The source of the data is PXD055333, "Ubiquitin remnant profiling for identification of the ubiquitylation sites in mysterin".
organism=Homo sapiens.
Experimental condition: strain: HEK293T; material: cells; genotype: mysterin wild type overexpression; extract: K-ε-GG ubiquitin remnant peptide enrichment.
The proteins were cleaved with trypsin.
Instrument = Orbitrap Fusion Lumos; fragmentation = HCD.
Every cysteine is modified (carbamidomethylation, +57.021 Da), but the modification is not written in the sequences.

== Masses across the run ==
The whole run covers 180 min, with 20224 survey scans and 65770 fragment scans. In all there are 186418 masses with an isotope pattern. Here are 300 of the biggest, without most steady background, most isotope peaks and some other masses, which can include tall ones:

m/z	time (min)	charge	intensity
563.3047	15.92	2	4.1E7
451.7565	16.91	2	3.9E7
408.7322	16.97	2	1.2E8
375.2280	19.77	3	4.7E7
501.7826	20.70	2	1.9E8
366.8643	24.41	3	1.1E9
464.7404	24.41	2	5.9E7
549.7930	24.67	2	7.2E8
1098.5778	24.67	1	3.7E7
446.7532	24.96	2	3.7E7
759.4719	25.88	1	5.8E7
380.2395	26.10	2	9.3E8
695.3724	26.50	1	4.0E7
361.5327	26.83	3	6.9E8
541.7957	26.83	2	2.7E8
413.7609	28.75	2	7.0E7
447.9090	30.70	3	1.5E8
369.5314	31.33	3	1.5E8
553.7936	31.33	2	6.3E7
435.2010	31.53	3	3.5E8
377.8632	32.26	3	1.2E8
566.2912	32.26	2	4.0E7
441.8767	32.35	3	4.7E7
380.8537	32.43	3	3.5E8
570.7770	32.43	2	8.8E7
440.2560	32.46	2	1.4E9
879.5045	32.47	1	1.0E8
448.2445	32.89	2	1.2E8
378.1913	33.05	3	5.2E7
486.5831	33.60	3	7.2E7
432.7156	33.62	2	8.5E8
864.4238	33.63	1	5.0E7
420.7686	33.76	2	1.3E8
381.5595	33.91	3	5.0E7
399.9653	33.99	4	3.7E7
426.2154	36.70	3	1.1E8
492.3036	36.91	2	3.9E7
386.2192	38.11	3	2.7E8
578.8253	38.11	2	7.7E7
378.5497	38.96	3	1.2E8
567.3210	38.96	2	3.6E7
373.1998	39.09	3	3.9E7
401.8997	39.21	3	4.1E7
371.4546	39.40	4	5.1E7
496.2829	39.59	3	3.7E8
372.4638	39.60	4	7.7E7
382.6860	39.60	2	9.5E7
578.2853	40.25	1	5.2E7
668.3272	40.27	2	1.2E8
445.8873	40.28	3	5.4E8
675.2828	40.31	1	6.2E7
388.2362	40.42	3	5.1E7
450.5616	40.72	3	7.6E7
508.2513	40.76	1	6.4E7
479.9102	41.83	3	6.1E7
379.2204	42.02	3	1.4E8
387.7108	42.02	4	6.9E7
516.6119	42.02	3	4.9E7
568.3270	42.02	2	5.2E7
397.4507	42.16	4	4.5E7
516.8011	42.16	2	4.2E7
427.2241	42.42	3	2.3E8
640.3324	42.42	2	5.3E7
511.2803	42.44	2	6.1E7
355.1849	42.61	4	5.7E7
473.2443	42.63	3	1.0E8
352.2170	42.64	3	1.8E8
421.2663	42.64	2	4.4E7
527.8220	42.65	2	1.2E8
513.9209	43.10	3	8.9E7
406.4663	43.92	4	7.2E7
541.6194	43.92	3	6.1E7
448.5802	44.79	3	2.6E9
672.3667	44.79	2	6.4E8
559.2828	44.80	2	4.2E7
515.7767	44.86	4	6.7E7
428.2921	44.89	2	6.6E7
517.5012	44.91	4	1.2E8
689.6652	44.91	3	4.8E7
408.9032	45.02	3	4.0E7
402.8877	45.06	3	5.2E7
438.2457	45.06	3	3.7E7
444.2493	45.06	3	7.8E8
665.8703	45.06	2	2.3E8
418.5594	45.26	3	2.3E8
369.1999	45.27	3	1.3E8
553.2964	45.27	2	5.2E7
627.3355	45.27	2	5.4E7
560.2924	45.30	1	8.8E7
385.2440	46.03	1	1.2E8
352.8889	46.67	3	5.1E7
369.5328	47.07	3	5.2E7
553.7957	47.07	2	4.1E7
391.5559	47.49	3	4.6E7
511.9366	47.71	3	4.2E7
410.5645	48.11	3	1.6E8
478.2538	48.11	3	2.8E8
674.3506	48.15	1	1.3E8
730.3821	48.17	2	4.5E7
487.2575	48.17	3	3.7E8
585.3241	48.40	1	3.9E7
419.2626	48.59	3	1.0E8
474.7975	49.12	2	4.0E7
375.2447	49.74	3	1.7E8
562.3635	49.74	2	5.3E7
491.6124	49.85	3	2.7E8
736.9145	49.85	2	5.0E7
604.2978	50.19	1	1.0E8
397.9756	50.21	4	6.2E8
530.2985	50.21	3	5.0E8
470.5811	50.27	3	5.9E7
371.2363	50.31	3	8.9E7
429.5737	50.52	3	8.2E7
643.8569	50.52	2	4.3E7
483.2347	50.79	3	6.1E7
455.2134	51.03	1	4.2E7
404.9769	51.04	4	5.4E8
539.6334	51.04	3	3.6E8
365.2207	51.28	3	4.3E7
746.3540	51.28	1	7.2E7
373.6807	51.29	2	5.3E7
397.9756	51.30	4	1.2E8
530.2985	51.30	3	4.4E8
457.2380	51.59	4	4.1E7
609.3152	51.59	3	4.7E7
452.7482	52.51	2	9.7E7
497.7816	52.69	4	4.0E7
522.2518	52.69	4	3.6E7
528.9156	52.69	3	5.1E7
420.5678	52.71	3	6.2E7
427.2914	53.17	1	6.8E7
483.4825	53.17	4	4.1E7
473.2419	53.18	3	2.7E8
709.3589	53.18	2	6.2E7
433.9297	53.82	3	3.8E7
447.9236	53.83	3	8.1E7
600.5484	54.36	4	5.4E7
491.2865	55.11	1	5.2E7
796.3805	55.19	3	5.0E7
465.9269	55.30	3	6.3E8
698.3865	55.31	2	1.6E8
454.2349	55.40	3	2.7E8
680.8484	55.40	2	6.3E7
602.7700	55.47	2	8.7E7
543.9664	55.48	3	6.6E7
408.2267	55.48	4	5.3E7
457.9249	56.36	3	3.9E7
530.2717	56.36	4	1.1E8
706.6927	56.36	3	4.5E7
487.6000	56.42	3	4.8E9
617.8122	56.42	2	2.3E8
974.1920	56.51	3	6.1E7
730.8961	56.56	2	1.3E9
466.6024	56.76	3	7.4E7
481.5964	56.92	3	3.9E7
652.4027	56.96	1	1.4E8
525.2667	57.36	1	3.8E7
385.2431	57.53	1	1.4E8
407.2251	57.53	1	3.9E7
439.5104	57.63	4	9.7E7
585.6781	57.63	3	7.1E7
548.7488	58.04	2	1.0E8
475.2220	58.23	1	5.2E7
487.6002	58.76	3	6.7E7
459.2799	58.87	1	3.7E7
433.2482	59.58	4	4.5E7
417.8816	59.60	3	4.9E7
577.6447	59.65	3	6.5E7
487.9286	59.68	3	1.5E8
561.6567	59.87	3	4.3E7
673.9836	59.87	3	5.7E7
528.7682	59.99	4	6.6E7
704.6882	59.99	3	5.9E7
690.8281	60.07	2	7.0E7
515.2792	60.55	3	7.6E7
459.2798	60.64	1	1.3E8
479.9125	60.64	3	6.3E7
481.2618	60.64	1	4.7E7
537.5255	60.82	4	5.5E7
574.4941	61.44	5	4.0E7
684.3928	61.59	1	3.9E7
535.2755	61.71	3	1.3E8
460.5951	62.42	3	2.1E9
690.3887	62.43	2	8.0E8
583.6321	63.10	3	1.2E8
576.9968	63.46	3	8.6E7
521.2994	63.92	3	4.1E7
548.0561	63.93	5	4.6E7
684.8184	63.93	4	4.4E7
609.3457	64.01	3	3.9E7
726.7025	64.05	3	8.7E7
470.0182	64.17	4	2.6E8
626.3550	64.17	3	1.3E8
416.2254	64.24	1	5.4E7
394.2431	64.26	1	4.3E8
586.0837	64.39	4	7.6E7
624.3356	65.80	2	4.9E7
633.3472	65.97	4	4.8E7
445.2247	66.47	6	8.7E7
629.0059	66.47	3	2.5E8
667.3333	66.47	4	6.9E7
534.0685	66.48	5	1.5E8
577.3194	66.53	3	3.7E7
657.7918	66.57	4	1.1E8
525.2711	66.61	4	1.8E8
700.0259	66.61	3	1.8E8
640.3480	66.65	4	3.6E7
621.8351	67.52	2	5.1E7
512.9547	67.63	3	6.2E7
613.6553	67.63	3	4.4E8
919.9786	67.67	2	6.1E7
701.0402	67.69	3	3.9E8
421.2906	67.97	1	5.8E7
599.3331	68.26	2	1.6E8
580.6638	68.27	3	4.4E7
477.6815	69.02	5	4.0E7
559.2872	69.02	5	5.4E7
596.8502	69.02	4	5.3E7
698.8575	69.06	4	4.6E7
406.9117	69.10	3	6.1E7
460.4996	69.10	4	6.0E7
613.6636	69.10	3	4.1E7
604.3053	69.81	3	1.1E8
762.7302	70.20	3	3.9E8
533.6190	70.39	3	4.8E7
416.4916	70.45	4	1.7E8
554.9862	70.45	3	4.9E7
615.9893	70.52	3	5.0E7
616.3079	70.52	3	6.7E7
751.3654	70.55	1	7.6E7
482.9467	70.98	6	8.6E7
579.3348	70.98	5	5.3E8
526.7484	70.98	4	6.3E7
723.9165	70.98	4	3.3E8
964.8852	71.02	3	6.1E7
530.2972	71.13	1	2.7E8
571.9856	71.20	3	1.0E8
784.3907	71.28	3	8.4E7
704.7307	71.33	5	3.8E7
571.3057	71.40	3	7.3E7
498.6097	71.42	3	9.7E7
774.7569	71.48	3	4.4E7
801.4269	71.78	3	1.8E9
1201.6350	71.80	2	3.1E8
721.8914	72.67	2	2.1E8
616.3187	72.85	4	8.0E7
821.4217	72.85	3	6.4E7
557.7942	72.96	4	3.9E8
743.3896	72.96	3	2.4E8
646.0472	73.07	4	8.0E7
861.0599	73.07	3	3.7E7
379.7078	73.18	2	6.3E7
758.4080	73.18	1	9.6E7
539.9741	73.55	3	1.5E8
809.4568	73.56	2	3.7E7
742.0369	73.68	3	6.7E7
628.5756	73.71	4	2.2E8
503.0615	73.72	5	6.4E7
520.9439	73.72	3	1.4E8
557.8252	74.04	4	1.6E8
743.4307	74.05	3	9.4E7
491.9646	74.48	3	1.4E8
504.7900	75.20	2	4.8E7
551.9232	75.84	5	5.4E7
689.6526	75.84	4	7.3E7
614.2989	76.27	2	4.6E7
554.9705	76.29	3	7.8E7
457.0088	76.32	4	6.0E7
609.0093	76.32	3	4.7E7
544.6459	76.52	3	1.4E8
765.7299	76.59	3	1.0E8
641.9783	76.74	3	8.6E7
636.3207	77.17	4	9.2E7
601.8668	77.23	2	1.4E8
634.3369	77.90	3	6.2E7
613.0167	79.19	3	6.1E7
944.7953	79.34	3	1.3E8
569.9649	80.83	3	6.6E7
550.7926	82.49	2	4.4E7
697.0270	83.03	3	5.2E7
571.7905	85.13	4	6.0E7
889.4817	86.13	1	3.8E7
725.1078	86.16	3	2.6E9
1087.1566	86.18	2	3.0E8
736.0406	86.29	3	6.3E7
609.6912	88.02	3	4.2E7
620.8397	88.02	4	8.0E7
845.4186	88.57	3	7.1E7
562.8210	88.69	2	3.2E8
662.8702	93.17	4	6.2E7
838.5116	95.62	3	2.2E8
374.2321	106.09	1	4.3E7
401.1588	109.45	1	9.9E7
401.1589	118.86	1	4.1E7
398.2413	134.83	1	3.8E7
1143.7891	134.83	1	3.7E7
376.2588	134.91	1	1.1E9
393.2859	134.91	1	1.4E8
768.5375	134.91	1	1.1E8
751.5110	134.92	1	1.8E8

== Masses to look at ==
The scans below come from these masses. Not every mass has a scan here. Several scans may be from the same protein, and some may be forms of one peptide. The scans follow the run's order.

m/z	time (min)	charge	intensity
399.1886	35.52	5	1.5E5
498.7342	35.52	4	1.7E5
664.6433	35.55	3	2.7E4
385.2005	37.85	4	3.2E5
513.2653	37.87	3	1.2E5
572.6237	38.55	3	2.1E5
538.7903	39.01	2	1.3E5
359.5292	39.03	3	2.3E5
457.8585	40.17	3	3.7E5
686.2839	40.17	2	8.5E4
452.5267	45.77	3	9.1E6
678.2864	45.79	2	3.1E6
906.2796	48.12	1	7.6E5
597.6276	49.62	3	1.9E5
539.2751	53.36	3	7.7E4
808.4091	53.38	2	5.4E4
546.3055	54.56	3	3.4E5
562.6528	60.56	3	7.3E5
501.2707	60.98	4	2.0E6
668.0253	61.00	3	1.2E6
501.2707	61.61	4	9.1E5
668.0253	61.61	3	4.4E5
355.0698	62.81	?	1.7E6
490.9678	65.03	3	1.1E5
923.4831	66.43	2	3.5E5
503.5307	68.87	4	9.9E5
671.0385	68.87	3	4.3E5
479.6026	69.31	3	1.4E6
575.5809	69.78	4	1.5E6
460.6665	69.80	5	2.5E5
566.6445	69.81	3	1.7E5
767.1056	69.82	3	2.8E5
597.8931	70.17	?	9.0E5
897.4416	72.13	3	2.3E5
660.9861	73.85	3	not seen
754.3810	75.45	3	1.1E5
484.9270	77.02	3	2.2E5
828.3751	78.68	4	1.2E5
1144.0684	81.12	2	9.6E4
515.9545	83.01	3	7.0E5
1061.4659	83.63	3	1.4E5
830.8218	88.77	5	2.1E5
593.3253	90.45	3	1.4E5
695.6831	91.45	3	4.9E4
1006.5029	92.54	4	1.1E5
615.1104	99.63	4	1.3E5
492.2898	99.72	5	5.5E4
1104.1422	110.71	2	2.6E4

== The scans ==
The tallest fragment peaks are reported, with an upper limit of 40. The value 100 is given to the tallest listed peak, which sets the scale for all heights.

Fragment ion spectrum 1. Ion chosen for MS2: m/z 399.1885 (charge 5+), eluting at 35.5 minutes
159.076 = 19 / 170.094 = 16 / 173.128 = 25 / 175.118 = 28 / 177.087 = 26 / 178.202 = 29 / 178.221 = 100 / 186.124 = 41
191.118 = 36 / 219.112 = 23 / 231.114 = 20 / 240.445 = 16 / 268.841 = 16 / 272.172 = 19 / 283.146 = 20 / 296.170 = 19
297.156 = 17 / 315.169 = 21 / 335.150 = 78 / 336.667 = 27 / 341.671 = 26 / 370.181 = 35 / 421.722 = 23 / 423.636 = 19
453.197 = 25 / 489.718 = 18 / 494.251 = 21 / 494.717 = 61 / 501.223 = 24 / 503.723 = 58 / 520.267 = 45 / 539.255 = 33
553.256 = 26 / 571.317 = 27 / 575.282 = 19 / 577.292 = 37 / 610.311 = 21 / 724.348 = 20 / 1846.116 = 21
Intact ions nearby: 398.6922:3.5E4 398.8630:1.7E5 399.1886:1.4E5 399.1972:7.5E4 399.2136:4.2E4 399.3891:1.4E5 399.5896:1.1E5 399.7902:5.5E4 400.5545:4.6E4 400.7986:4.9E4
Matched peaks:
175.118 → y1
335.150 → y2
577.292 → y3
724.348 → y4
186.124 → b2
240.445 → b7(3+)
453.197 → b9(2+)
503.723 → b10(2+)
553.256 → b11(2+)
494.717 → b10-H2O(2+)
Sequence: GKHDGSHEGTVYFK[GG]CR
Confidence in the match: confident
From: Tubulin-specific chaperone E (TBCE, Q15813)

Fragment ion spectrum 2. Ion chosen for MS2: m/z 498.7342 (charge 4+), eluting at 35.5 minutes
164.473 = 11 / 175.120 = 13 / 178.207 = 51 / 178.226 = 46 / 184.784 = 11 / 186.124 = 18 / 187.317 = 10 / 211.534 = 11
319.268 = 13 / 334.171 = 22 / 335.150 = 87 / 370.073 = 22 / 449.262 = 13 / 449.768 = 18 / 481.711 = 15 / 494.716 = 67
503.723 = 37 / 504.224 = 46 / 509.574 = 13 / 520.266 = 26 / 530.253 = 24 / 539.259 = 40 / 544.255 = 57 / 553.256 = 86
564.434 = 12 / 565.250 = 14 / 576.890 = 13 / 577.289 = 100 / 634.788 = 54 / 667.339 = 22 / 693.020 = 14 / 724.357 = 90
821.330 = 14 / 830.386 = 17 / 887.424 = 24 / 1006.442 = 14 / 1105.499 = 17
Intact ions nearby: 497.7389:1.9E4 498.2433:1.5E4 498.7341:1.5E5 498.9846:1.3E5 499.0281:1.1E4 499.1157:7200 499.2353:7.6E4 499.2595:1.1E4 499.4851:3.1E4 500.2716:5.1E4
The same neutral mass as scan 1, in a different charge state and at about the same time. The peaks in common include scan 1's b2, b10(2+), b11(2+), y1, y2, y3 and y4.
Matched peaks:
175.120 → y1
335.150 → y2
577.289 → y3
724.357 → y4
887.424 → y5
186.124 → b2
1006.442 → b10
503.723 → b10(2+)
1105.499 → b11
553.256 → b11(2+)
634.788 → b12(2+)
494.716 → b10-H2O(2+)
544.255 → b11-H2O(2+)
504.224 → b10(2+) isotope
Sequence: GKHDGSHEGTVYFK[GG]CR
Confidence in the match: fairly confident
From: Tubulin-specific chaperone E (TBCE, Q15813)

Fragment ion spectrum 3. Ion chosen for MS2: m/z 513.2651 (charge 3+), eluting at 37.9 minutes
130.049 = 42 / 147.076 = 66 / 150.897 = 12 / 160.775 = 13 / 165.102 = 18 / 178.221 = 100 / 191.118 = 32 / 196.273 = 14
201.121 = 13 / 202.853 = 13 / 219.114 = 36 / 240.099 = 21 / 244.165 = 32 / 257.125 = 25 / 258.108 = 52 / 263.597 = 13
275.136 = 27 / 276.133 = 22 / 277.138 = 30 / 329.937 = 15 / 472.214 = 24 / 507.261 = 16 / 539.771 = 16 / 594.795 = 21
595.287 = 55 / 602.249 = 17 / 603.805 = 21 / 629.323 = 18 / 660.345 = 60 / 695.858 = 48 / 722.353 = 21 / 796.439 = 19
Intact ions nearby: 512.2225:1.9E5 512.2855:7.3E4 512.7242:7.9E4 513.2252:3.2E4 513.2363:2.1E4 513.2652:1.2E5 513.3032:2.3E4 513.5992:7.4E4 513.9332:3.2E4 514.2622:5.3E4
Matched peaks:
472.214 → y3
722.353 → y5
539.771 → y7(2+)
603.805 → y8(2+)
660.345 → y9(2+)
695.858 → y10(2+)
219.114 → b2
595.287 → y8-NH3(2+)
191.118 → a2
507.261 → prec-H2O(3+)
Sequence: FAIQNK[GG]HLCHR
Confidence in the match: confident
From: Cyclic AMP-dependent transcription factor ATF-3 (ATF3, P18847)

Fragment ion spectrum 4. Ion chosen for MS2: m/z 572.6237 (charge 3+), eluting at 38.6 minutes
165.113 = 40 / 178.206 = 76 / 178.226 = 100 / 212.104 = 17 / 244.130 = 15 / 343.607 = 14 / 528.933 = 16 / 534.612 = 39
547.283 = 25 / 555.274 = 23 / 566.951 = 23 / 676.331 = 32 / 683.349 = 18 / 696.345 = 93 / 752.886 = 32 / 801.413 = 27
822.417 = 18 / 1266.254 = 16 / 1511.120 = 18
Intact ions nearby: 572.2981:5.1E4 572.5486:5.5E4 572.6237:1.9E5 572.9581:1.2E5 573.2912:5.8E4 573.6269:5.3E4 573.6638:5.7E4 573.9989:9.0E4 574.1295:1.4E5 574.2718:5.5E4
Matched peaks:
547.283 → y5
676.331 → y6
696.345 → y11(2+)
752.886 → y12(2+)
801.413 → y13(2+)
534.612 → y13(3+)
212.104 → b2
566.951 → prec-NH3(3+)
Sequence: NPLTKEDK[GG]EAETAR
Confidence in the match: tentative
Lower-ranked matches: NPLTK[GG]EDKEAETAR - tentative
The doubt is over which residue is modified.
From: Tubulin-specific chaperone E (TBCE, Q15813)

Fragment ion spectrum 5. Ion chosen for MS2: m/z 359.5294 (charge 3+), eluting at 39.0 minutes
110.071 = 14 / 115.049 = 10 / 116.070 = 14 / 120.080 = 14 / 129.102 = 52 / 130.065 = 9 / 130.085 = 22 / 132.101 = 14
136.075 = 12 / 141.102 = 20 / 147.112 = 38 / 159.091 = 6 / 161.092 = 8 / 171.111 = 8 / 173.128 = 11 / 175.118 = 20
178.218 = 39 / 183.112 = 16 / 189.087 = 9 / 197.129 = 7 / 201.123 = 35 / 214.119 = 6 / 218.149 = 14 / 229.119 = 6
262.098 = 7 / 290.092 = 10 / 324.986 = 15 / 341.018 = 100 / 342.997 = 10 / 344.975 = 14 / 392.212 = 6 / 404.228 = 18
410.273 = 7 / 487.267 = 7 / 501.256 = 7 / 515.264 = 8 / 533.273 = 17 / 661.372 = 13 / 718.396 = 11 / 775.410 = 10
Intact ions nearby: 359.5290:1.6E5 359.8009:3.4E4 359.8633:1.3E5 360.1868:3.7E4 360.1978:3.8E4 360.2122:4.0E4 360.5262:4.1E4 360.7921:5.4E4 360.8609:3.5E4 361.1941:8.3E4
Matched peaks:
147.112 → y1
218.149 → y2
404.228 → y3
533.273 → y4
775.410 → y5
201.123 → b2
129.102 → y1-H2O
130.085 → y1-NH3
515.264 → y4-H2O
183.112 → b2-H2O
173.128 → a2
159.091 → Imm-W
Sequence: ISTK[GG]EWAK
Confidence in the match: confident
From: SUMO-activating enzyme subunit 2 (UBA2, Q9UBT2)

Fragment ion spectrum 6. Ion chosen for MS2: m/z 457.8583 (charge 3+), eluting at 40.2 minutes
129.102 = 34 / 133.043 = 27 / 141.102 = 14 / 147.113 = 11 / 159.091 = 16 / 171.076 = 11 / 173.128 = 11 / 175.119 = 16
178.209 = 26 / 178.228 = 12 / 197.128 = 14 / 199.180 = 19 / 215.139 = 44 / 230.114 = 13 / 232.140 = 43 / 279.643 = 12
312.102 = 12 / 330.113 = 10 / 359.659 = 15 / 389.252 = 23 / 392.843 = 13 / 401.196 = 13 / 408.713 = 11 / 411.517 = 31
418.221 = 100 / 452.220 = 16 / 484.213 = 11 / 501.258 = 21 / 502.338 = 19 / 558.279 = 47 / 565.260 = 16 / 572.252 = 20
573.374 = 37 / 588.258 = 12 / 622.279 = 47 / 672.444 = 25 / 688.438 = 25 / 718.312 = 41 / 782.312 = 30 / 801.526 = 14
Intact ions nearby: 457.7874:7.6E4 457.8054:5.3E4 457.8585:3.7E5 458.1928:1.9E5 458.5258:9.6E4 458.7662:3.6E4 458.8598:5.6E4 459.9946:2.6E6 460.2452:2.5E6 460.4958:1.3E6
Matched peaks:
175.119 → y1
232.140 → y2
418.221 → y3
565.260 → y4
622.279 → y5
782.312 → y6
401.196 → y3-NH3
501.258 → y4-CH4SO
558.279 → y5-CH4SO
718.312 → y6-CH4SO
330.113 → b3-H2O
572.252 → b4-H2O
133.043 → Imm-C(cam)
159.091 → Imm-W
Sequence: ESMK[GG]CGM[Oxidation]WGR
Confidence in the match: confident
From: RNA-binding protein RO60 (RO60, P10155)

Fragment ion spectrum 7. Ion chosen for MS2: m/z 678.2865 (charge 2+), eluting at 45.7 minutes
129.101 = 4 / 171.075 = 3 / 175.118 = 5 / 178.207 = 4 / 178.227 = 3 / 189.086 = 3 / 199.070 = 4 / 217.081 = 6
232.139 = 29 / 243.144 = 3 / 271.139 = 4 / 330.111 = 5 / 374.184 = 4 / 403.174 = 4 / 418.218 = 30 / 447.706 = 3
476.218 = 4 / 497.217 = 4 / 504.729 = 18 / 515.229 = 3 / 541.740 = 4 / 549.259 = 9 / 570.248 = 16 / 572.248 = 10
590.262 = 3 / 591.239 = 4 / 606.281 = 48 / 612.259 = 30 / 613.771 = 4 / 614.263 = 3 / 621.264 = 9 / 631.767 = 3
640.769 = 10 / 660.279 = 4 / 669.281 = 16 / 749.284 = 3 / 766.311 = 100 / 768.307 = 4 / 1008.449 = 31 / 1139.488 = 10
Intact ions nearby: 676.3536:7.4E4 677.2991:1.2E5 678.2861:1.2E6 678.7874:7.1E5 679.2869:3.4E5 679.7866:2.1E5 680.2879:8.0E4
Relative to scan 6, the neutral mass is about 15.99 Da lighter. Recurring here: that scan's y1, y2 and y3. Shifted by that mass: that scan's y4 to 549.259, y5 to 606.281, y6 to 766.311.
Matched peaks:
175.118 → y1
232.139 → y2
418.218 → y3
549.259 → y4
606.281 → y5
766.311 → y6
1008.449 → y7
504.729 → y7(2+)
1139.488 → y8
570.248 → y8(2+)
217.081 → b2
590.262 → b4
749.284 → y6-NH3
199.070 → b2-H2O
330.111 → b3-H2O
572.248 → b4-H2O
189.086 → a2
669.281 → prec-H2O(2+)
374.184 → int. MK[GG]
403.174 → int. K[GG]C
591.239 → int. MK[GG]CG
Sequence: ESMK[GG]CGMWGR
Confidence in the match: confident
From: RNA-binding protein RO60 (RO60, P10155)

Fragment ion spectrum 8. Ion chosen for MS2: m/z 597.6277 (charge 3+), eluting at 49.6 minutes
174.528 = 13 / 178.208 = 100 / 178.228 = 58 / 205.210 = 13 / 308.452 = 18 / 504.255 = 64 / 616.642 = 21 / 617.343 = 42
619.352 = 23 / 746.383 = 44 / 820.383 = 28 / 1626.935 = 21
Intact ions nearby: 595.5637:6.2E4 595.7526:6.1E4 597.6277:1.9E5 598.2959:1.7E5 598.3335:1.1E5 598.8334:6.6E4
Matched peaks:
504.255 → y5
617.343 → y6
746.383 → y7
Sequence: KDEPDAFK[GG]ELGTGNR
Confidence in the match: tentative
Lower-ranked matches: K[GG]DEPDAFKELGTGNR - doubtful
The doubt is over which residue is modified.
From: Isoform 2 of Prolyl 4-hydroxylase subunit alpha-1 (P4HA1, P13674-2) (or a close relative), if the peptide is right

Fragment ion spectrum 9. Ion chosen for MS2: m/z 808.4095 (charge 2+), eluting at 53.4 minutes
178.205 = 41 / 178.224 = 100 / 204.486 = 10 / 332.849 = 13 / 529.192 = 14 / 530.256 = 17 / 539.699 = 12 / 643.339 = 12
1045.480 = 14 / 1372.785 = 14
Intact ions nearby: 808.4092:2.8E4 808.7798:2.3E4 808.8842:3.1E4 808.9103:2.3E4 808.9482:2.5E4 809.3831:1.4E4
Matched peaks:
530.256 → y4
643.339 → y5
1045.480 → y8
Sequence: TLNK[GG]CEILPEER
Confidence in the match: fairly confident
From: Tubulin-specific chaperone E (TBCE, Q15813)

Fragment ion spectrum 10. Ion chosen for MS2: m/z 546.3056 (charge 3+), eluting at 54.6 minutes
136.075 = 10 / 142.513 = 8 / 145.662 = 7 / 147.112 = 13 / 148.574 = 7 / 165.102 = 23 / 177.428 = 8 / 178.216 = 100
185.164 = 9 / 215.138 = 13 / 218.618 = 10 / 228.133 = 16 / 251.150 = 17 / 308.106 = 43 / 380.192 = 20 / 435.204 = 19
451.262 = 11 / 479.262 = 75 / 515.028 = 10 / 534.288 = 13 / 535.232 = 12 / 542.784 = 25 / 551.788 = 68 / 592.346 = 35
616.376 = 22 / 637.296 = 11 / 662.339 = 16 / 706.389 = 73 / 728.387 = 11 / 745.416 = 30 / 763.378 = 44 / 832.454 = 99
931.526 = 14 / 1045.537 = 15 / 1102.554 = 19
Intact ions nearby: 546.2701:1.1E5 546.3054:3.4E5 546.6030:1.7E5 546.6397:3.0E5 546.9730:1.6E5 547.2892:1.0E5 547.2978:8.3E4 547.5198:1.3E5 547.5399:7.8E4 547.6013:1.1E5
Matched peaks:
147.112 → y1
616.376 → y4
745.416 → y5
832.454 → y6
931.526 → y7
251.150 → b2
380.192 → b3
479.262 → b4
592.346 → b5
706.389 → b6
728.387 → y5-NH3
228.133 → int. LN
Sequence: HLEVLNVSENK[GG]LK
Confidence in the match: fairly confident
From: Tubulin-specific chaperone E (TBCE, Q15813)

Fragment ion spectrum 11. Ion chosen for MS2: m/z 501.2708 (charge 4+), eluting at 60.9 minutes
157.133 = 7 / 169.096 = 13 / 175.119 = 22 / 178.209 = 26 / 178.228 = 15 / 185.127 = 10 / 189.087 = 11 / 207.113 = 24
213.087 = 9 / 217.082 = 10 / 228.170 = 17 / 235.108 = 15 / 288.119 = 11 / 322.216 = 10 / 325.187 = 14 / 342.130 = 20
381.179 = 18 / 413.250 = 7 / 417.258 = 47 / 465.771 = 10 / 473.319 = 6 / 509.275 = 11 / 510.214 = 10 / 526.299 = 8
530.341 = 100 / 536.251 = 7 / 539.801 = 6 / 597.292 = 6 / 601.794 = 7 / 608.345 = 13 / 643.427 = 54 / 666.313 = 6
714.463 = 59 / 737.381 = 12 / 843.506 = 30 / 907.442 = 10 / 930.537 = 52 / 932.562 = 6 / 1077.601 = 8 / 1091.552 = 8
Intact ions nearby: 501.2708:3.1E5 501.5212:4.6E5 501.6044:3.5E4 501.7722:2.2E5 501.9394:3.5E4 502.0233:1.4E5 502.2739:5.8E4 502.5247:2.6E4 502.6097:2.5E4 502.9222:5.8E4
Matched peaks:
175.119 → y1
417.258 → y2
530.341 → y3
643.427 → y4
322.216 → y4(2+)
714.463 → y5
843.506 → y6
930.537 → y7
465.771 → y7(2+)
1077.601 → y8
228.170 → b2
608.345 → b6
737.381 → b7
413.250 → y6-H2O(2+)
907.442 → b9-H2O
157.133 → int. AL-CO
169.096 → int. PA
185.127 → int. AL
189.087 → int. TS
207.113 → int. SF-CO
213.087 → int. PD
217.082 → int. SE
235.108 → int. SF
288.119 → int. SEA
342.130 → int. PDE
381.179 → int. PAPD
Sequence: VKPAPDETSFSEALLK[GG]R
Confidence in the match: confident
From: Interleukin enhancer-binding factor 2 (ILF2, Q12905)

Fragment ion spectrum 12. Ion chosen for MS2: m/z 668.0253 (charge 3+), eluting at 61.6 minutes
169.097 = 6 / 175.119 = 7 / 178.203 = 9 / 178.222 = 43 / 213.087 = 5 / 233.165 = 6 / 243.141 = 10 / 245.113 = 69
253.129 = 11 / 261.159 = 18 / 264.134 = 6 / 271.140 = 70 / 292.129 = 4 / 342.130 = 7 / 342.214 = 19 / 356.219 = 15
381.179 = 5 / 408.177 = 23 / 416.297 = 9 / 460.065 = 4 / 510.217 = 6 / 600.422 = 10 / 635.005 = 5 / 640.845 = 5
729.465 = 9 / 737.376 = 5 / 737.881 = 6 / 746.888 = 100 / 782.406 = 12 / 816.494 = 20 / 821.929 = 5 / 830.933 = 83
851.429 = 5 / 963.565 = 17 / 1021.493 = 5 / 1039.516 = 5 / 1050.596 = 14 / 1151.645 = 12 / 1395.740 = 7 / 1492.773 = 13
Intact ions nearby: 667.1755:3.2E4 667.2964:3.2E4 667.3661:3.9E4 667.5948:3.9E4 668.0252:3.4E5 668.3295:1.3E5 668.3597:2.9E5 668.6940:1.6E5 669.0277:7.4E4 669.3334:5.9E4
Matched peaks:
175.119 → y1
416.297 → y3
600.422 → y5
729.465 → y6
816.494 → y7
963.565 → y8
1050.596 → y9
1151.645 → y10
640.845 → y11(2+)
1492.773 → y13
746.888 → y13(2+)
782.406 → y14(2+)
830.933 → y15(2+)
635.005 → y16(3+)
342.214 → b2
851.429 → b7
1039.516 → b9
737.881 → y13-H2O(2+)
821.929 → y15-H2O(2+)
1021.493 → b9-H2O
169.097 → int. PA
213.087 → int. PD
342.130 → int. PDE
381.179 → int. PAPD
510.217 → int. PAPDE
Sequence: VK[GG]PAPDETSFSEALLKR
Confidence in the match: confident
From: Interleukin enhancer-binding factor 2 (ILF2, Q12905)

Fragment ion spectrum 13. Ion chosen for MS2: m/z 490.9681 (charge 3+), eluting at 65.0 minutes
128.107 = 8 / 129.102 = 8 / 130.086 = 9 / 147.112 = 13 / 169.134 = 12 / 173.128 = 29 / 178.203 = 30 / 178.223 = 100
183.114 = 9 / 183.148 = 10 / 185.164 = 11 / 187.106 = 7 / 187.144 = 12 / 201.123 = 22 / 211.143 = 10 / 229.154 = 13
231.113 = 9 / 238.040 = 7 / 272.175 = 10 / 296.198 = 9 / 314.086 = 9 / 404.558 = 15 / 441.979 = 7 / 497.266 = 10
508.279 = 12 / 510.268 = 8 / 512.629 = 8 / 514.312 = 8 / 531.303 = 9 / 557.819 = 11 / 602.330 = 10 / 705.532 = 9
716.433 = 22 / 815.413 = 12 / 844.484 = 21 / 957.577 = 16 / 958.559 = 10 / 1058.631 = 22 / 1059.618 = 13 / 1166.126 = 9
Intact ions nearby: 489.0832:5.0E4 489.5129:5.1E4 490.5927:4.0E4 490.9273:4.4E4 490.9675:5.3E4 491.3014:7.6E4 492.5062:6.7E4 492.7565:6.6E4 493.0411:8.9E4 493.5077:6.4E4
Matched peaks:
147.112 → y1
716.433 → y5
844.484 → y6
957.577 → y7
1058.631 → y8
201.123 → b2
129.102 → y1-H2O
130.086 → y1-NH3
229.154 → y2-NH3
183.114 → b2-H2O
173.128 → a2
Sequence: VTVLTLQDK[GG]IVK
Confidence in the match: confident
From: SUMO-activating enzyme subunit 2 (UBA2, Q9UBT2)

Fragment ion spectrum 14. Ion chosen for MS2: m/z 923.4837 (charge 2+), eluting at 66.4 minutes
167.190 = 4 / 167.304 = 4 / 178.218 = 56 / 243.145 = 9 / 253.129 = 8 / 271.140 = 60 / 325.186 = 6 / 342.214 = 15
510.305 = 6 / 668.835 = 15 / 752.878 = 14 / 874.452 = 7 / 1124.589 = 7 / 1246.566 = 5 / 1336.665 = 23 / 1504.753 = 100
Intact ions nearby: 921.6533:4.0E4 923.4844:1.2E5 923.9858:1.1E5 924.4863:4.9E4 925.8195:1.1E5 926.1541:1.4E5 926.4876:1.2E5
Against scan 12, the neutral mass is about 156.10 Da lighter. Shared peaks include scan 12's b2. Moved by the same mass, divided by the ion's charge: that scan's y13 to 1336.665 (y12 here), y13(2+) to 668.835 (y12(2+) here), y15(2+) to 752.878 (y14(2+) here).
Matched peaks:
1124.589 → y10
1336.665 → y12
668.835 → y12(2+)
1504.753 → y14
752.878 → y14(2+)
342.214 → b2
510.305 → b4
325.186 → b2-NH3
Sequence: VK[GG]PAPDETSFSEALLK
Confidence in the match: tentative
From: Interleukin enhancer-binding factor 2 (ILF2, Q12905), if the peptide is right

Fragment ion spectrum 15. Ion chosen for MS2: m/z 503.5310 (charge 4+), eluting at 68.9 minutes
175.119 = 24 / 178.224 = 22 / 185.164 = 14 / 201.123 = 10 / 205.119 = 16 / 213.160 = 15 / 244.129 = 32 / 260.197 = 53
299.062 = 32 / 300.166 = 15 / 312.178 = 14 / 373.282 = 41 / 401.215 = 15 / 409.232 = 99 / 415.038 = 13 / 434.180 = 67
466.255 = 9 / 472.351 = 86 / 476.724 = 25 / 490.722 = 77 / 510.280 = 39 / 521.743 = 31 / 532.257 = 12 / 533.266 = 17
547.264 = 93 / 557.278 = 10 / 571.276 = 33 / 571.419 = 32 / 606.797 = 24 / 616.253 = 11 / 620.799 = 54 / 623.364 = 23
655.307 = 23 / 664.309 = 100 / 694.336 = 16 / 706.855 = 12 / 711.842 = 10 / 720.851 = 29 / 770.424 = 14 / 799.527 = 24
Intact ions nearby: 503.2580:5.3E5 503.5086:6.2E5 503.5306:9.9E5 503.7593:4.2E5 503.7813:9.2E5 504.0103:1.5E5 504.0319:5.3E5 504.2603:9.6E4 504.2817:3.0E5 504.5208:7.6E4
Matched peaks:
260.197 → y2
373.282 → y3
472.351 → y4
571.419 → y5
799.527 → y7
300.166 → b2
401.215 → b3
532.257 → b4
521.743 → b9(2+)
571.276 → b10(2+)
606.797 → b11(2+)
664.309 → b12(2+)
720.851 → b13(2+)
655.307 → b12-H2O(2+)
711.842 → b13-H2O(2+)
185.164 → int. LV-CO
213.160 → int. LV
Sequence: K[GG]GTMTTGHNVADLVVILK
Confidence in the match: confident
From: Interleukin enhancer-binding factor 2 (ILF2, Q12905)

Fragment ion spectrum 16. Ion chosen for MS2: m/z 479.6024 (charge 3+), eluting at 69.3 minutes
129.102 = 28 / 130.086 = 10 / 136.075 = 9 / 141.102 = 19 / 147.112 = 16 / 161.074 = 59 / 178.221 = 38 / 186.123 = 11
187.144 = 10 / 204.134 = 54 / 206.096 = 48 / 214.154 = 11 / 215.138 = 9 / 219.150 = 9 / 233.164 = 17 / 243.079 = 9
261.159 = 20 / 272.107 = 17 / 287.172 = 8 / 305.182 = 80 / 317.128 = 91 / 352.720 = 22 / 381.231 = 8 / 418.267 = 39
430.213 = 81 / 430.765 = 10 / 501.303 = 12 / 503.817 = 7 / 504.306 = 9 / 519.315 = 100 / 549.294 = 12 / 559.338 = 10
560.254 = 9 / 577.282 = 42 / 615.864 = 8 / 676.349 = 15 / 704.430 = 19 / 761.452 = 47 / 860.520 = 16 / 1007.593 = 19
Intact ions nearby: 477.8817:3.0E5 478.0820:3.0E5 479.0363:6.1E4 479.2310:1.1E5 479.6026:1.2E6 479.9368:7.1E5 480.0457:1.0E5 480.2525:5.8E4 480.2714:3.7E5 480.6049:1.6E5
Matched peaks:
147.112 → y1
1007.593 → y8
504.306 → y8(2+)
317.128 → b4
430.213 → b5
129.102 → y1-H2O
130.086 → y1-NH3
136.075 → Imm-Y
Sequence: GGMALALAVTK[GG]YK
Confidence in the match: leaning
Lower-ranked matches: GGMALALAVTKYK[GG] - doubtful
The doubt is over which residue is modified.
From: RNA-binding protein RO60 (RO60, P10155)

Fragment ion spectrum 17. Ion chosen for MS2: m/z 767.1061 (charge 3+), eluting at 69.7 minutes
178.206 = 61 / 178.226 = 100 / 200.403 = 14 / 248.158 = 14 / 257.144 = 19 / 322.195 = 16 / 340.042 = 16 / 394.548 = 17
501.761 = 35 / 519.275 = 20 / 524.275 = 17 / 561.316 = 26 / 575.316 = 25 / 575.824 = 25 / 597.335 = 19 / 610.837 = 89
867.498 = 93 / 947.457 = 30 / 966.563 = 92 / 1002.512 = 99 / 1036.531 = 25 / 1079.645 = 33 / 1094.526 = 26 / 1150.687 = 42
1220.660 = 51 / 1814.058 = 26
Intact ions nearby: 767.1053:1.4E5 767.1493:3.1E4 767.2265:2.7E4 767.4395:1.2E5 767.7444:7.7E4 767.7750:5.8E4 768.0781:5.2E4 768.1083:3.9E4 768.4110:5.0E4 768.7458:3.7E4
Matched peaks:
248.158 → y2
867.498 → y6
966.563 → y7
1079.645 → y8
1150.687 → y9
1036.531 → b10
575.316 → b11(2+)
1220.660 → b12
610.837 → b12(2+)
Sequence: LSHLKPSSEGLAIVTK[GG]YITK
Confidence in the match: fairly confident
From: RNA-binding protein RO60 (RO60, P10155)

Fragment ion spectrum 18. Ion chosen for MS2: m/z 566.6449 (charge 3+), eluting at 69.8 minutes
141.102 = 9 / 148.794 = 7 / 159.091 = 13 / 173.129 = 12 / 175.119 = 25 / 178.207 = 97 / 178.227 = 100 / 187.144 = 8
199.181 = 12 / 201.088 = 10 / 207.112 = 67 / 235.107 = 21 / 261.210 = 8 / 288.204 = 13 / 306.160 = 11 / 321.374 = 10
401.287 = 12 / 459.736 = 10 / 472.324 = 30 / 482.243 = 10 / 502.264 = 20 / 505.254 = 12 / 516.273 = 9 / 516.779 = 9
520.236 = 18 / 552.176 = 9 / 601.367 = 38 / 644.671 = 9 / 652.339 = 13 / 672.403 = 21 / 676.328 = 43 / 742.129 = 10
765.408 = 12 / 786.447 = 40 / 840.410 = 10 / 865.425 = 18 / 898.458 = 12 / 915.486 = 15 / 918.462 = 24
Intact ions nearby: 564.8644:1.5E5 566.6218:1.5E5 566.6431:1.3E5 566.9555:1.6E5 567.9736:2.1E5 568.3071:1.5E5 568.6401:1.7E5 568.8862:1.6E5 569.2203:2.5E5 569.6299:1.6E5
Matched peaks:
175.119 → y1
288.204 → y2
401.287 → y3
472.324 → y4
601.367 → y5
672.403 → y6
786.447 → y7
915.486 → y8
898.458 → y8-NH3
652.339 → b5-H2O
505.254 → b8-NH3(2+)
Sequence: EQK[GG]LGLENAEALIR
Confidence in the match: confident
From: RNA-binding protein RO60 (RO60, P10155)

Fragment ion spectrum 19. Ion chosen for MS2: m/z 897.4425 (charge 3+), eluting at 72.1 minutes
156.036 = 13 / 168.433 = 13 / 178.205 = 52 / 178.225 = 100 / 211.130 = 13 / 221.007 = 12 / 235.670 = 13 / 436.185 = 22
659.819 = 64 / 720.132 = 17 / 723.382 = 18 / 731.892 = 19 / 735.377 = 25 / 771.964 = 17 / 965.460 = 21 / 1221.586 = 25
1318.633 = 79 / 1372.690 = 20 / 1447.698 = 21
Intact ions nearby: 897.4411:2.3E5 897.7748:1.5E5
Matched peaks:
436.185 → y3
735.377 → y6
1221.586 → y11
1318.633 → y12
659.819 → y12(2+)
1447.698 → y13
1372.690 → b12
Sequence: NLGK[GG]MTANSVLEPGNSEVSLVCEK
Confidence in the match: tentative
From: RNA-binding protein RO60 (RO60, P10155), if the peptide is right

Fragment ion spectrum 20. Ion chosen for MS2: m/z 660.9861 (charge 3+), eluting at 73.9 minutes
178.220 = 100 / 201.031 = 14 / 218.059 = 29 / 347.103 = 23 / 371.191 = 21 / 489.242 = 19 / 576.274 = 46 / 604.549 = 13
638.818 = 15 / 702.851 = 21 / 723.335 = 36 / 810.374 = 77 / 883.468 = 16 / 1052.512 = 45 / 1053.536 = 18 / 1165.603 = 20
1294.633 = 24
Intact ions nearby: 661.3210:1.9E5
Matched peaks:
489.242 → y4
576.274 → y5
723.335 → y6
810.374 → y7
1052.512 → y8
1165.603 → y9
1294.633 → y10
218.059 → b2
347.103 → b3
638.818 → y10-H2O(2+)
702.851 → y11-H2O(2+)
371.191 → int. IQE
Sequence: GCEVIQEIK[GG]SFSQEGR
Confidence in the match: confident
From: RNA-binding protein RO60 (RO60, P10155)

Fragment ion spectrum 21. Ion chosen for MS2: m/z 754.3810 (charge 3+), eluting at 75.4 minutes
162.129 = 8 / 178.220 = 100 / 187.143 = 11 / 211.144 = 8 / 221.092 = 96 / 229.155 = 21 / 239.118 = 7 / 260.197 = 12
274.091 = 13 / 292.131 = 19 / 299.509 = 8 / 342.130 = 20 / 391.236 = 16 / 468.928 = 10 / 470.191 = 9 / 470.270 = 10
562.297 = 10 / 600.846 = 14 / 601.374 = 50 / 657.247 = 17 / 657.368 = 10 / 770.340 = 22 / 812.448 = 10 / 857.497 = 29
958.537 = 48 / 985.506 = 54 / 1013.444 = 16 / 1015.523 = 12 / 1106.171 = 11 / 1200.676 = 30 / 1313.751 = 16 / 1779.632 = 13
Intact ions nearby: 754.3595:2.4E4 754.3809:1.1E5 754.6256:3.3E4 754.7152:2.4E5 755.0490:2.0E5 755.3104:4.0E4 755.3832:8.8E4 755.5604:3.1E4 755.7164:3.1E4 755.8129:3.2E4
Matched peaks:
260.197 → y2
391.236 → y3
601.374 → y5
857.497 → y7
958.537 → y8
1200.676 → y9
600.846 → y9(2+)
1313.751 → y10
985.506 → y15(2+)
221.092 → b2
292.131 → b3
211.144 → int. PL
342.130 → int. PED
657.247 → int. PEDWE
770.340 → int. PEDWEL
Sequence: YGAPEDWELK[GG]TQQPLMLK
Confidence in the match: confident
From: Tubulin-specific chaperone E (TBCE, Q15813)

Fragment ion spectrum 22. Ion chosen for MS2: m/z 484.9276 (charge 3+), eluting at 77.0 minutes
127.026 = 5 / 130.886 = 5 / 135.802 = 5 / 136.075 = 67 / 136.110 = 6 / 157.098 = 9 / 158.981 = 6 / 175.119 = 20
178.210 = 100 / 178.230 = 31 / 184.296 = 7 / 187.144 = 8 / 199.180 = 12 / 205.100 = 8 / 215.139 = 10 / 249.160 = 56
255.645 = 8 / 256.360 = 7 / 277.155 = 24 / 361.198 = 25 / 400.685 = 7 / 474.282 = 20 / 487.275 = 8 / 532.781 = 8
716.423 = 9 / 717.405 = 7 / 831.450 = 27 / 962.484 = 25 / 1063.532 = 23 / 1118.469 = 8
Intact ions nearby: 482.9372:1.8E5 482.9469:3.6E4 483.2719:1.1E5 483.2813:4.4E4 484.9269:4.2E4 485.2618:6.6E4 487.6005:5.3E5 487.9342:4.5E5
Matched peaks:
175.119 → y1
361.198 → y2
474.282 → y3
716.423 → y4
831.450 → y5
962.484 → y6
1063.532 → y7
277.155 → b2
249.160 → a2
187.144 → int. LT-CO
215.139 → int. LT
136.075 → Imm-Y
Sequence: YLLTMDK[GG]LWR
Confidence in the match: confident
From: SUMO-activating enzyme subunit 2 (UBA2, Q9UBT2)

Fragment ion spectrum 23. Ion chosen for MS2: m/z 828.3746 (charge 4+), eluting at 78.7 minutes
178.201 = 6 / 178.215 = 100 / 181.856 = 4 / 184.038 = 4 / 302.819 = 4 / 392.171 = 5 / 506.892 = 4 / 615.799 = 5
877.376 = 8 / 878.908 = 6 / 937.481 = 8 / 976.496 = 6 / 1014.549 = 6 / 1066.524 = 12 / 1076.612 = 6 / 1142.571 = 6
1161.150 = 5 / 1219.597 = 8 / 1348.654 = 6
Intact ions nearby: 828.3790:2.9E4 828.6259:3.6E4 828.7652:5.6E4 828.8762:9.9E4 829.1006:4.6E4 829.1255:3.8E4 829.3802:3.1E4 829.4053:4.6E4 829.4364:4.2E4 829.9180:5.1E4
Matched peaks:
392.171 → y3
976.496 → y7
1219.597 → y9
1348.654 → y10
937.481 → b8
1066.524 → b9
Sequence: KFSNPYSIEYSELDCEEGWTQLK[GG]CGR
Confidence in the match: tentative
From: Interferon-induced protein with tetratricopeptide repeats 3 (IFIT3, O14879), if the peptide is right

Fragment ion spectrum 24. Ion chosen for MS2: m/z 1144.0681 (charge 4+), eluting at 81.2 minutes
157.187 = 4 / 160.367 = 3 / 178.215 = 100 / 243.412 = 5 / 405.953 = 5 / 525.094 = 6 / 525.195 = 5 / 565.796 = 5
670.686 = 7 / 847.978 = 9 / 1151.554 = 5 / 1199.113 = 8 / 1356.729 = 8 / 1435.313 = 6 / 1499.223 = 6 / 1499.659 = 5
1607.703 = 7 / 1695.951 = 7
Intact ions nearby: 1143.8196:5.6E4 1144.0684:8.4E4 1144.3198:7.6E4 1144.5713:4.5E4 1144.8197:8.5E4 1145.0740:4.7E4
Matched peaks:
1356.729 → y11
847.978 → y14(2+)
1499.223 → y26(2+)
Sequence: KPPVPLDWAEVQSQGEETNASDQQNEPQLGLK[GG]DQQVLDVK picked at isotope +1
Confidence in the match: tentative
Lower-ranked matches: KPPVPLDWAEVQSQGEETNASDQQNEPQLGLKDQQVLDVK[GG] picked at isotope +1 - doubtful; K[GG]PPVPLDWAEVQSQGEETNASDQQNEPQLGLKDQQVLDVK picked at isotope +1 - doubtful
The doubt is over which residue is modified.
From: SUMO-activating enzyme subunit 2 (UBA2, Q9UBT2), if the peptide is right

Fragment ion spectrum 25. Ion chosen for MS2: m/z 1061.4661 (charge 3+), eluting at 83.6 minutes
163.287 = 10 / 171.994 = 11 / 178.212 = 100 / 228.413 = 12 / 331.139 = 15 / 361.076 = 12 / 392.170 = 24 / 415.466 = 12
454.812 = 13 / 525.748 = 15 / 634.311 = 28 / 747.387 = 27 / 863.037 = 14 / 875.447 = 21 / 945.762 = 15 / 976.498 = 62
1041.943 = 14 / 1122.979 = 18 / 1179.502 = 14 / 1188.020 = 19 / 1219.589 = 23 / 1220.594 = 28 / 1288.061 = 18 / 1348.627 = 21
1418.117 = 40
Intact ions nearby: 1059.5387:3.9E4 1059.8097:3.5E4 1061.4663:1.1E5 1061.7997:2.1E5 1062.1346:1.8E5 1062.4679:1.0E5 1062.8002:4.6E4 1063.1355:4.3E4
Matched peaks:
392.170 → y3
634.311 → y4
747.387 → y5
875.447 → y6
976.498 → y7
1219.589 → y9
1348.627 → y10
1122.979 → y17(2+)
331.139 → b3-H2O
1220.594 → y9 isotope
Sequence: FSNPYSIEYSELDCEEGWTQLK[GG]CGR
Confidence in the match: fairly confident
From: Interferon-induced protein with tetratricopeptide repeats 3 (IFIT3, O14879)

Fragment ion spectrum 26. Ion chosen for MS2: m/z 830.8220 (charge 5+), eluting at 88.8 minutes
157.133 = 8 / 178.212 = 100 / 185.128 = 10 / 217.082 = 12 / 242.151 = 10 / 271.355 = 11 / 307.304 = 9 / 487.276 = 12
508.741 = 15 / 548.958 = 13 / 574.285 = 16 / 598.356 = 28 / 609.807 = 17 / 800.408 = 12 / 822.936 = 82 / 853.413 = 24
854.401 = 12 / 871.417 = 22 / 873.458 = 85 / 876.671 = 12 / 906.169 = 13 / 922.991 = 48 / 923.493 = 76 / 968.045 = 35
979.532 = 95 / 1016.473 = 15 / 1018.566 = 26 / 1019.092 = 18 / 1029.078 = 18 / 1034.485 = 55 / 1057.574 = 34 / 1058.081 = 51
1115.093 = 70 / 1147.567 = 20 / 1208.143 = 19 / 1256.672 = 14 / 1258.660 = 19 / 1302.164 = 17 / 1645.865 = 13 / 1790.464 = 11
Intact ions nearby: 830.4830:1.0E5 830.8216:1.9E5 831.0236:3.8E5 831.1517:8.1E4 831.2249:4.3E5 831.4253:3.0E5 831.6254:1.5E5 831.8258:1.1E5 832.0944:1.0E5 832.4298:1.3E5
Matched peaks:
598.356 → y5
1018.566 → y8
822.936 → y13(2+)
548.958 → y13(3+)
873.458 → y14(2+)
922.991 → y15(2+)
979.532 → y16(2+)
1029.078 → y17(2+)
1057.574 → y18(2+)
1115.093 → y19(2+)
1208.143 → y20(2+)
1258.660 → y21(2+)
1302.164 → y22(2+)
871.417 → b9
1034.485 → b10
1147.567 → b11
242.151 → y4-H2O(2+)
853.413 → b9-H2O
854.401 → b9-NH3
1016.473 → b10-H2O
157.133 → int. LA-CO
185.128 → int. LA
217.082 → int. SE
923.493 → y15(2+) isotope
1058.081 → y18(2+) isotope
Sequence: ILGQEGDASYLASEISTWDGVIVTPSEK[GG]AYEKPPEKK
Confidence in the match: leaning
Lower-ranked matches: ILGQEGDASYLASEISTWDGVIVTPSEKAYEK[GG]PPEKK - doubtful
The doubt is over which residue is modified.
From: Interleukin enhancer-binding factor 2 (ILF2, Q12905)

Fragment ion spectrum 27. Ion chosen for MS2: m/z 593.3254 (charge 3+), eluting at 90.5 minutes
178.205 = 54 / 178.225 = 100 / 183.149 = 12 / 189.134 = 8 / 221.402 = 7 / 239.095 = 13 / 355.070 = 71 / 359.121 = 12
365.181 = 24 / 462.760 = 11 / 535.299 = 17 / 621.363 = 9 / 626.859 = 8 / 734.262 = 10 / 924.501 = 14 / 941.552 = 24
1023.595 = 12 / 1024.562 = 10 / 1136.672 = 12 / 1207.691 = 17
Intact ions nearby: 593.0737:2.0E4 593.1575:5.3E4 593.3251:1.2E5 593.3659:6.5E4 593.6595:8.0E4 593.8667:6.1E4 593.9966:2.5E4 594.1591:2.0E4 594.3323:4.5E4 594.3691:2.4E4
Matched peaks:
535.299 → y4
924.501 → y6
462.760 → y6(2+)
1136.672 → y8
1207.691 → y9
Sequence: VDDQIAIVFK[GG]VFNR
Confidence in the match: fairly confident
From: Serine/threonine-protein phosphatase 2A activator (PTPA, Q15257)

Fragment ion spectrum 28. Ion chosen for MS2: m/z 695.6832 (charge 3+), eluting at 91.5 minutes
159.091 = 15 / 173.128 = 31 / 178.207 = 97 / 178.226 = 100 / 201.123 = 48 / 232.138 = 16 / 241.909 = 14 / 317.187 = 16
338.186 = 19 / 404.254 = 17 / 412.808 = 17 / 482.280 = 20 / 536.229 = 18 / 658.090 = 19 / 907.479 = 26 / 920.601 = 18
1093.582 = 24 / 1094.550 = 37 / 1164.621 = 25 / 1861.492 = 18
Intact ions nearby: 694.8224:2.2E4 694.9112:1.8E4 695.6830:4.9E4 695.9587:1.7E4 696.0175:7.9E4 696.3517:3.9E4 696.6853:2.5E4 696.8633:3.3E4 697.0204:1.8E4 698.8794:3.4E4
Matched peaks:
232.138 → y2
482.280 → y4
907.479 → y7
201.123 → b2
173.128 → a2
159.091 → Imm-W
Sequence: SLVTWGNYAWVYYHLGR
Confidence in the match: fairly confident
From: Interferon-induced protein with tetratricopeptide repeats 3 (IFIT3, O14879)

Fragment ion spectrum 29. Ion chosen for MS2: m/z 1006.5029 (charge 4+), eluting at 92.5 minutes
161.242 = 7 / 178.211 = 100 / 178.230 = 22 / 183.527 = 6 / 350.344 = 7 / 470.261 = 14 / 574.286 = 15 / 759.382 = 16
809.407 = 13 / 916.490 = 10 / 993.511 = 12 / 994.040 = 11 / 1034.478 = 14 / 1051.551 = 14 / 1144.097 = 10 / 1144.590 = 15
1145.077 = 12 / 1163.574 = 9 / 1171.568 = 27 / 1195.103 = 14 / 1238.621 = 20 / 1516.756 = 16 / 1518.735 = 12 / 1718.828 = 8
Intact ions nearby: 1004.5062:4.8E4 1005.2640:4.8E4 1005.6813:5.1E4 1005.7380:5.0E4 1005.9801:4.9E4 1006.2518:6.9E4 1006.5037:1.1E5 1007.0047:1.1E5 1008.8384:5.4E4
Matched peaks:
470.261 → y4
1516.756 → y12
809.407 → y13(2+)
1034.478 → b10
Sequence: ILGQEGDASYLASEISTWDGVIVTPSEKAYEK[GG]PPEK picked at isotope +1
Confidence in the match: doubtful
Lower-ranked matches: ILGQEGDASYLASEISTWDGVIVTPSEK[GG]AYEKPPEK picked at isotope +1 - doubtful
The doubt is over which residue is modified.
From: Interleukin enhancer-binding factor 2 (ILF2, Q12905), if the peptide is right

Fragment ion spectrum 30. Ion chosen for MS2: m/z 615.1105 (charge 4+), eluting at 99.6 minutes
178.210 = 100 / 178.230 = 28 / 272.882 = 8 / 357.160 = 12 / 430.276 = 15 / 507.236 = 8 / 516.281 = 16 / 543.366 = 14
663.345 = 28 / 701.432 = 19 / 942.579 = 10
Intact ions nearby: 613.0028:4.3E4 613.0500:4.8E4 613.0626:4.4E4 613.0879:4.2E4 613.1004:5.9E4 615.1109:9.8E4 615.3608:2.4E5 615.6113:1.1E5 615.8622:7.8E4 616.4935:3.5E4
Matched peaks:
430.276 → y4
543.366 → y5
701.432 → y7
942.579 → y9
Sequence: K[GG]LDPELHLDIKVLQSALAAIR
Confidence in the match: doubtful
Lower-ranked matches: KLDPELHLDIK[GG]VLQSALAAIR - doubtful
The doubt is over which residue is modified.
From: Interleukin enhancer-binding factor 2 (ILF2, Q12905), if the peptide is right

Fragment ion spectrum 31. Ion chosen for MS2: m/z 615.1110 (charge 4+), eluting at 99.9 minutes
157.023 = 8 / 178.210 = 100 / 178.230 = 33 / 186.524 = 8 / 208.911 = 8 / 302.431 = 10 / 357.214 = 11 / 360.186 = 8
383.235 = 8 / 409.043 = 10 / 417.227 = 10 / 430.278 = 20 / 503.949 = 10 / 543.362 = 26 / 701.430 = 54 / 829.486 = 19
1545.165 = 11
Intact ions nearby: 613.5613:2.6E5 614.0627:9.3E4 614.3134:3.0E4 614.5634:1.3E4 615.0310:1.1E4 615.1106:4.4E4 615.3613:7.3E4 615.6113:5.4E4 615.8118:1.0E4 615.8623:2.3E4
Matched peaks:
430.278 → y4
543.362 → y5
701.430 → y7
829.486 → y8
357.214 → b3
417.227 → b7(2+)
Sequence: KLDPELHLDIK[GG]VLQSALAAIR
Confidence in the match: fairly confident
From: Interleukin enhancer-binding factor 2 (ILF2, Q12905)

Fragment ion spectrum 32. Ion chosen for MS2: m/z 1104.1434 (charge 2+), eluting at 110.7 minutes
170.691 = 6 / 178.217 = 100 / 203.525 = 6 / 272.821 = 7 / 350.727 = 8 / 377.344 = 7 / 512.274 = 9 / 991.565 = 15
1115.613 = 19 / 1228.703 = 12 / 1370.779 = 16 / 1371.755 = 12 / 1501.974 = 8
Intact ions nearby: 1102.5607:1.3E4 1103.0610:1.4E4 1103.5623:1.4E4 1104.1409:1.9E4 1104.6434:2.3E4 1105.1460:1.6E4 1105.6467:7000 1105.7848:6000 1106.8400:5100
Matched peaks:
1115.613 → y9
1228.703 → y10
1370.779 → y12
512.274 → int. PTLEA
Sequence: ILPTLEAVAALGNK[GG]VVESLR
Confidence in the match: tentative
From: Interleukin enhancer-binding factor 2 (ILF2, Q12905), if the peptide is right

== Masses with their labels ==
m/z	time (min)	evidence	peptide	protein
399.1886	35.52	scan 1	GKHDGSHEGTVYFK[GG]CR	TBCE
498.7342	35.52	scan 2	GKHDGSHEGTVYFK[GG]CR	TBCE
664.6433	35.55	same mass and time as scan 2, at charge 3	GKHDGSHEGTVYFK[GG]CR	TBCE
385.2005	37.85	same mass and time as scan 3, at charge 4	FAIQNK[GG]HLCHR	ATF3
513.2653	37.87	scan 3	FAIQNK[GG]HLCHR	ATF3
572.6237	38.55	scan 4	NPLTKEDK[GG]EAETAR (site uncertain)	TBCE
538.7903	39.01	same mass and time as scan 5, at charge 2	ISTK[GG]EWAK	UBA2
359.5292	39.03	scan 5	ISTK[GG]EWAK	UBA2
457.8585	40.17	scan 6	ESMK[GG]CGM[Oxidation]WGR	RO60
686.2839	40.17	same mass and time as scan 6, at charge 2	ESMK[GG]CGM[Oxidation]WGR	RO60
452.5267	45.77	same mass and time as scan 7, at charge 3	ESMK[GG]CGMWGR	RO60
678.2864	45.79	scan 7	ESMK[GG]CGMWGR	RO60
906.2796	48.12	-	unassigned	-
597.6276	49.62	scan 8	KDEPDAFK[GG]ELGTGNR (only a guess)	P4HA1 (or a close relative), if the peptide is right
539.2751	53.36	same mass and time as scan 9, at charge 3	TLNK[GG]CEILPEER	TBCE
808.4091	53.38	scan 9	TLNK[GG]CEILPEER	TBCE
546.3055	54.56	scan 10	HLEVLNVSENK[GG]LK	TBCE
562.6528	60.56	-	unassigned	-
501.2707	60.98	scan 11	VKPAPDETSFSEALLK[GG]R	ILF2
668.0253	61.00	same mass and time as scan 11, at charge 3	VKPAPDETSFSEALLK[GG]R	ILF2
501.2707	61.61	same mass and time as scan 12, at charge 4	VK[GG]PAPDETSFSEALLKR	ILF2
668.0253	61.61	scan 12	VK[GG]PAPDETSFSEALLKR	ILF2
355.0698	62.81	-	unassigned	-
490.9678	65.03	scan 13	VTVLTLQDK[GG]IVK	UBA2
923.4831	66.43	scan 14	VK[GG]PAPDETSFSEALLK (uncertain)	ILF2, if the peptide is right
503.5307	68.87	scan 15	K[GG]GTMTTGHNVADLVVILK	ILF2
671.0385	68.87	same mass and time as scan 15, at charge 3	K[GG]GTMTTGHNVADLVVILK	ILF2
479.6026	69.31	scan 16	GGMALALAVTK[GG]YK (site uncertain)	RO60
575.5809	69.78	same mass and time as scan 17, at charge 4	LSHLKPSSEGLAIVTK[GG]YITK	RO60
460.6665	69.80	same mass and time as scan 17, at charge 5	LSHLKPSSEGLAIVTK[GG]YITK	RO60
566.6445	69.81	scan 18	EQK[GG]LGLENAEALIR	RO60
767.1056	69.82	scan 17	LSHLKPSSEGLAIVTK[GG]YITK	RO60
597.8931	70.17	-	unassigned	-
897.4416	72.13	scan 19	NLGK[GG]MTANSVLEPGNSEVSLVCEK (uncertain)	RO60, if the peptide is right
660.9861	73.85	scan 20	GCEVIQEIK[GG]SFSQEGR	RO60
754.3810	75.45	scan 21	YGAPEDWELK[GG]TQQPLMLK	TBCE
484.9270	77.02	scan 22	YLLTMDK[GG]LWR	UBA2
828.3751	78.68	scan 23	KFSNPYSIEYSELDCEEGWTQLK[GG]CGR (uncertain)	IFIT3, if the peptide is right
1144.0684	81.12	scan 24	KPPVPLDWAEVQSQGEETNASDQQNEPQLGLK[GG]DQQVLDVK picked at isotope +1 (only a guess)	UBA2, if the peptide is right
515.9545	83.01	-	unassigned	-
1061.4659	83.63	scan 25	FSNPYSIEYSELDCEEGWTQLK[GG]CGR	IFIT3
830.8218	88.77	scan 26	ILGQEGDASYLASEISTWDGVIVTPSEK[GG]AYEKPPEKK (site uncertain)	ILF2
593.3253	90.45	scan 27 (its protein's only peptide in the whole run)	VDDQIAIVFK[GG]VFNR	PTPA (rests on one peptide)
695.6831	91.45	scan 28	SLVTWGNYAWVYYHLGR	IFIT3
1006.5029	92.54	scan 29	ILGQEGDASYLASEISTWDGVIVTPSEKAYEK[GG]PPEK picked at isotope +1 (only a guess)	ILF2, if the peptide is right
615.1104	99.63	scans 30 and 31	KLDPELHLDIK[GG]VLQSALAAIR	ILF2
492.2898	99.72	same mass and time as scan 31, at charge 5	KLDPELHLDIK[GG]VLQSALAAIR	ILF2
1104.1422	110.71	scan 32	ILPTLEAVAALGNK[GG]VVESLR (uncertain)	ILF2, if the peptide is right

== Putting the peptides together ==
- Scans 1, 2, 4, 9, 10 and 21: 5 peptides of Tubulin-specific chaperone E (TBCE, Q15813). These scans cover residues 47-62, 180-192, 342-355, 367-378 and 425-442 of its 527 residues.
- Scans 5, 13 and 22: 3 peptides of SUMO-activating enzyme subunit 2 (UBA2, Q9UBT2). These scans cover residues 238-245, 265-274 and 459-470 of its 640 residues. Scan 24 may belong here too.
- Scans 6, 7, 16, 17, 18 and 20: 5 peptides of RNA-binding protein RO60 (RO60, P10155). These scans cover residues 50-63, 70-85, 137-146, 160-172 and 185-204 of its 538 residues. Scan 19 may belong here too.
- Scans 11, 12, 15, 26 and 31: 4 peptides of Interleukin enhancer-binding factor 2 (ILF2, Q12905). These scans cover residues 44-60, 110-127, 186-206 and 329-365 of its 390 residues. Scans 14, 29, 30 and 32 may belong here too.
- Scans 25 and 28: 2 peptides of Interferon-induced protein with tetratricopeptide repeats 3 (IFIT3, O14879). These scans cover residues 93-109 and 127-151 of its 490 residues. Scan 23 may belong here too.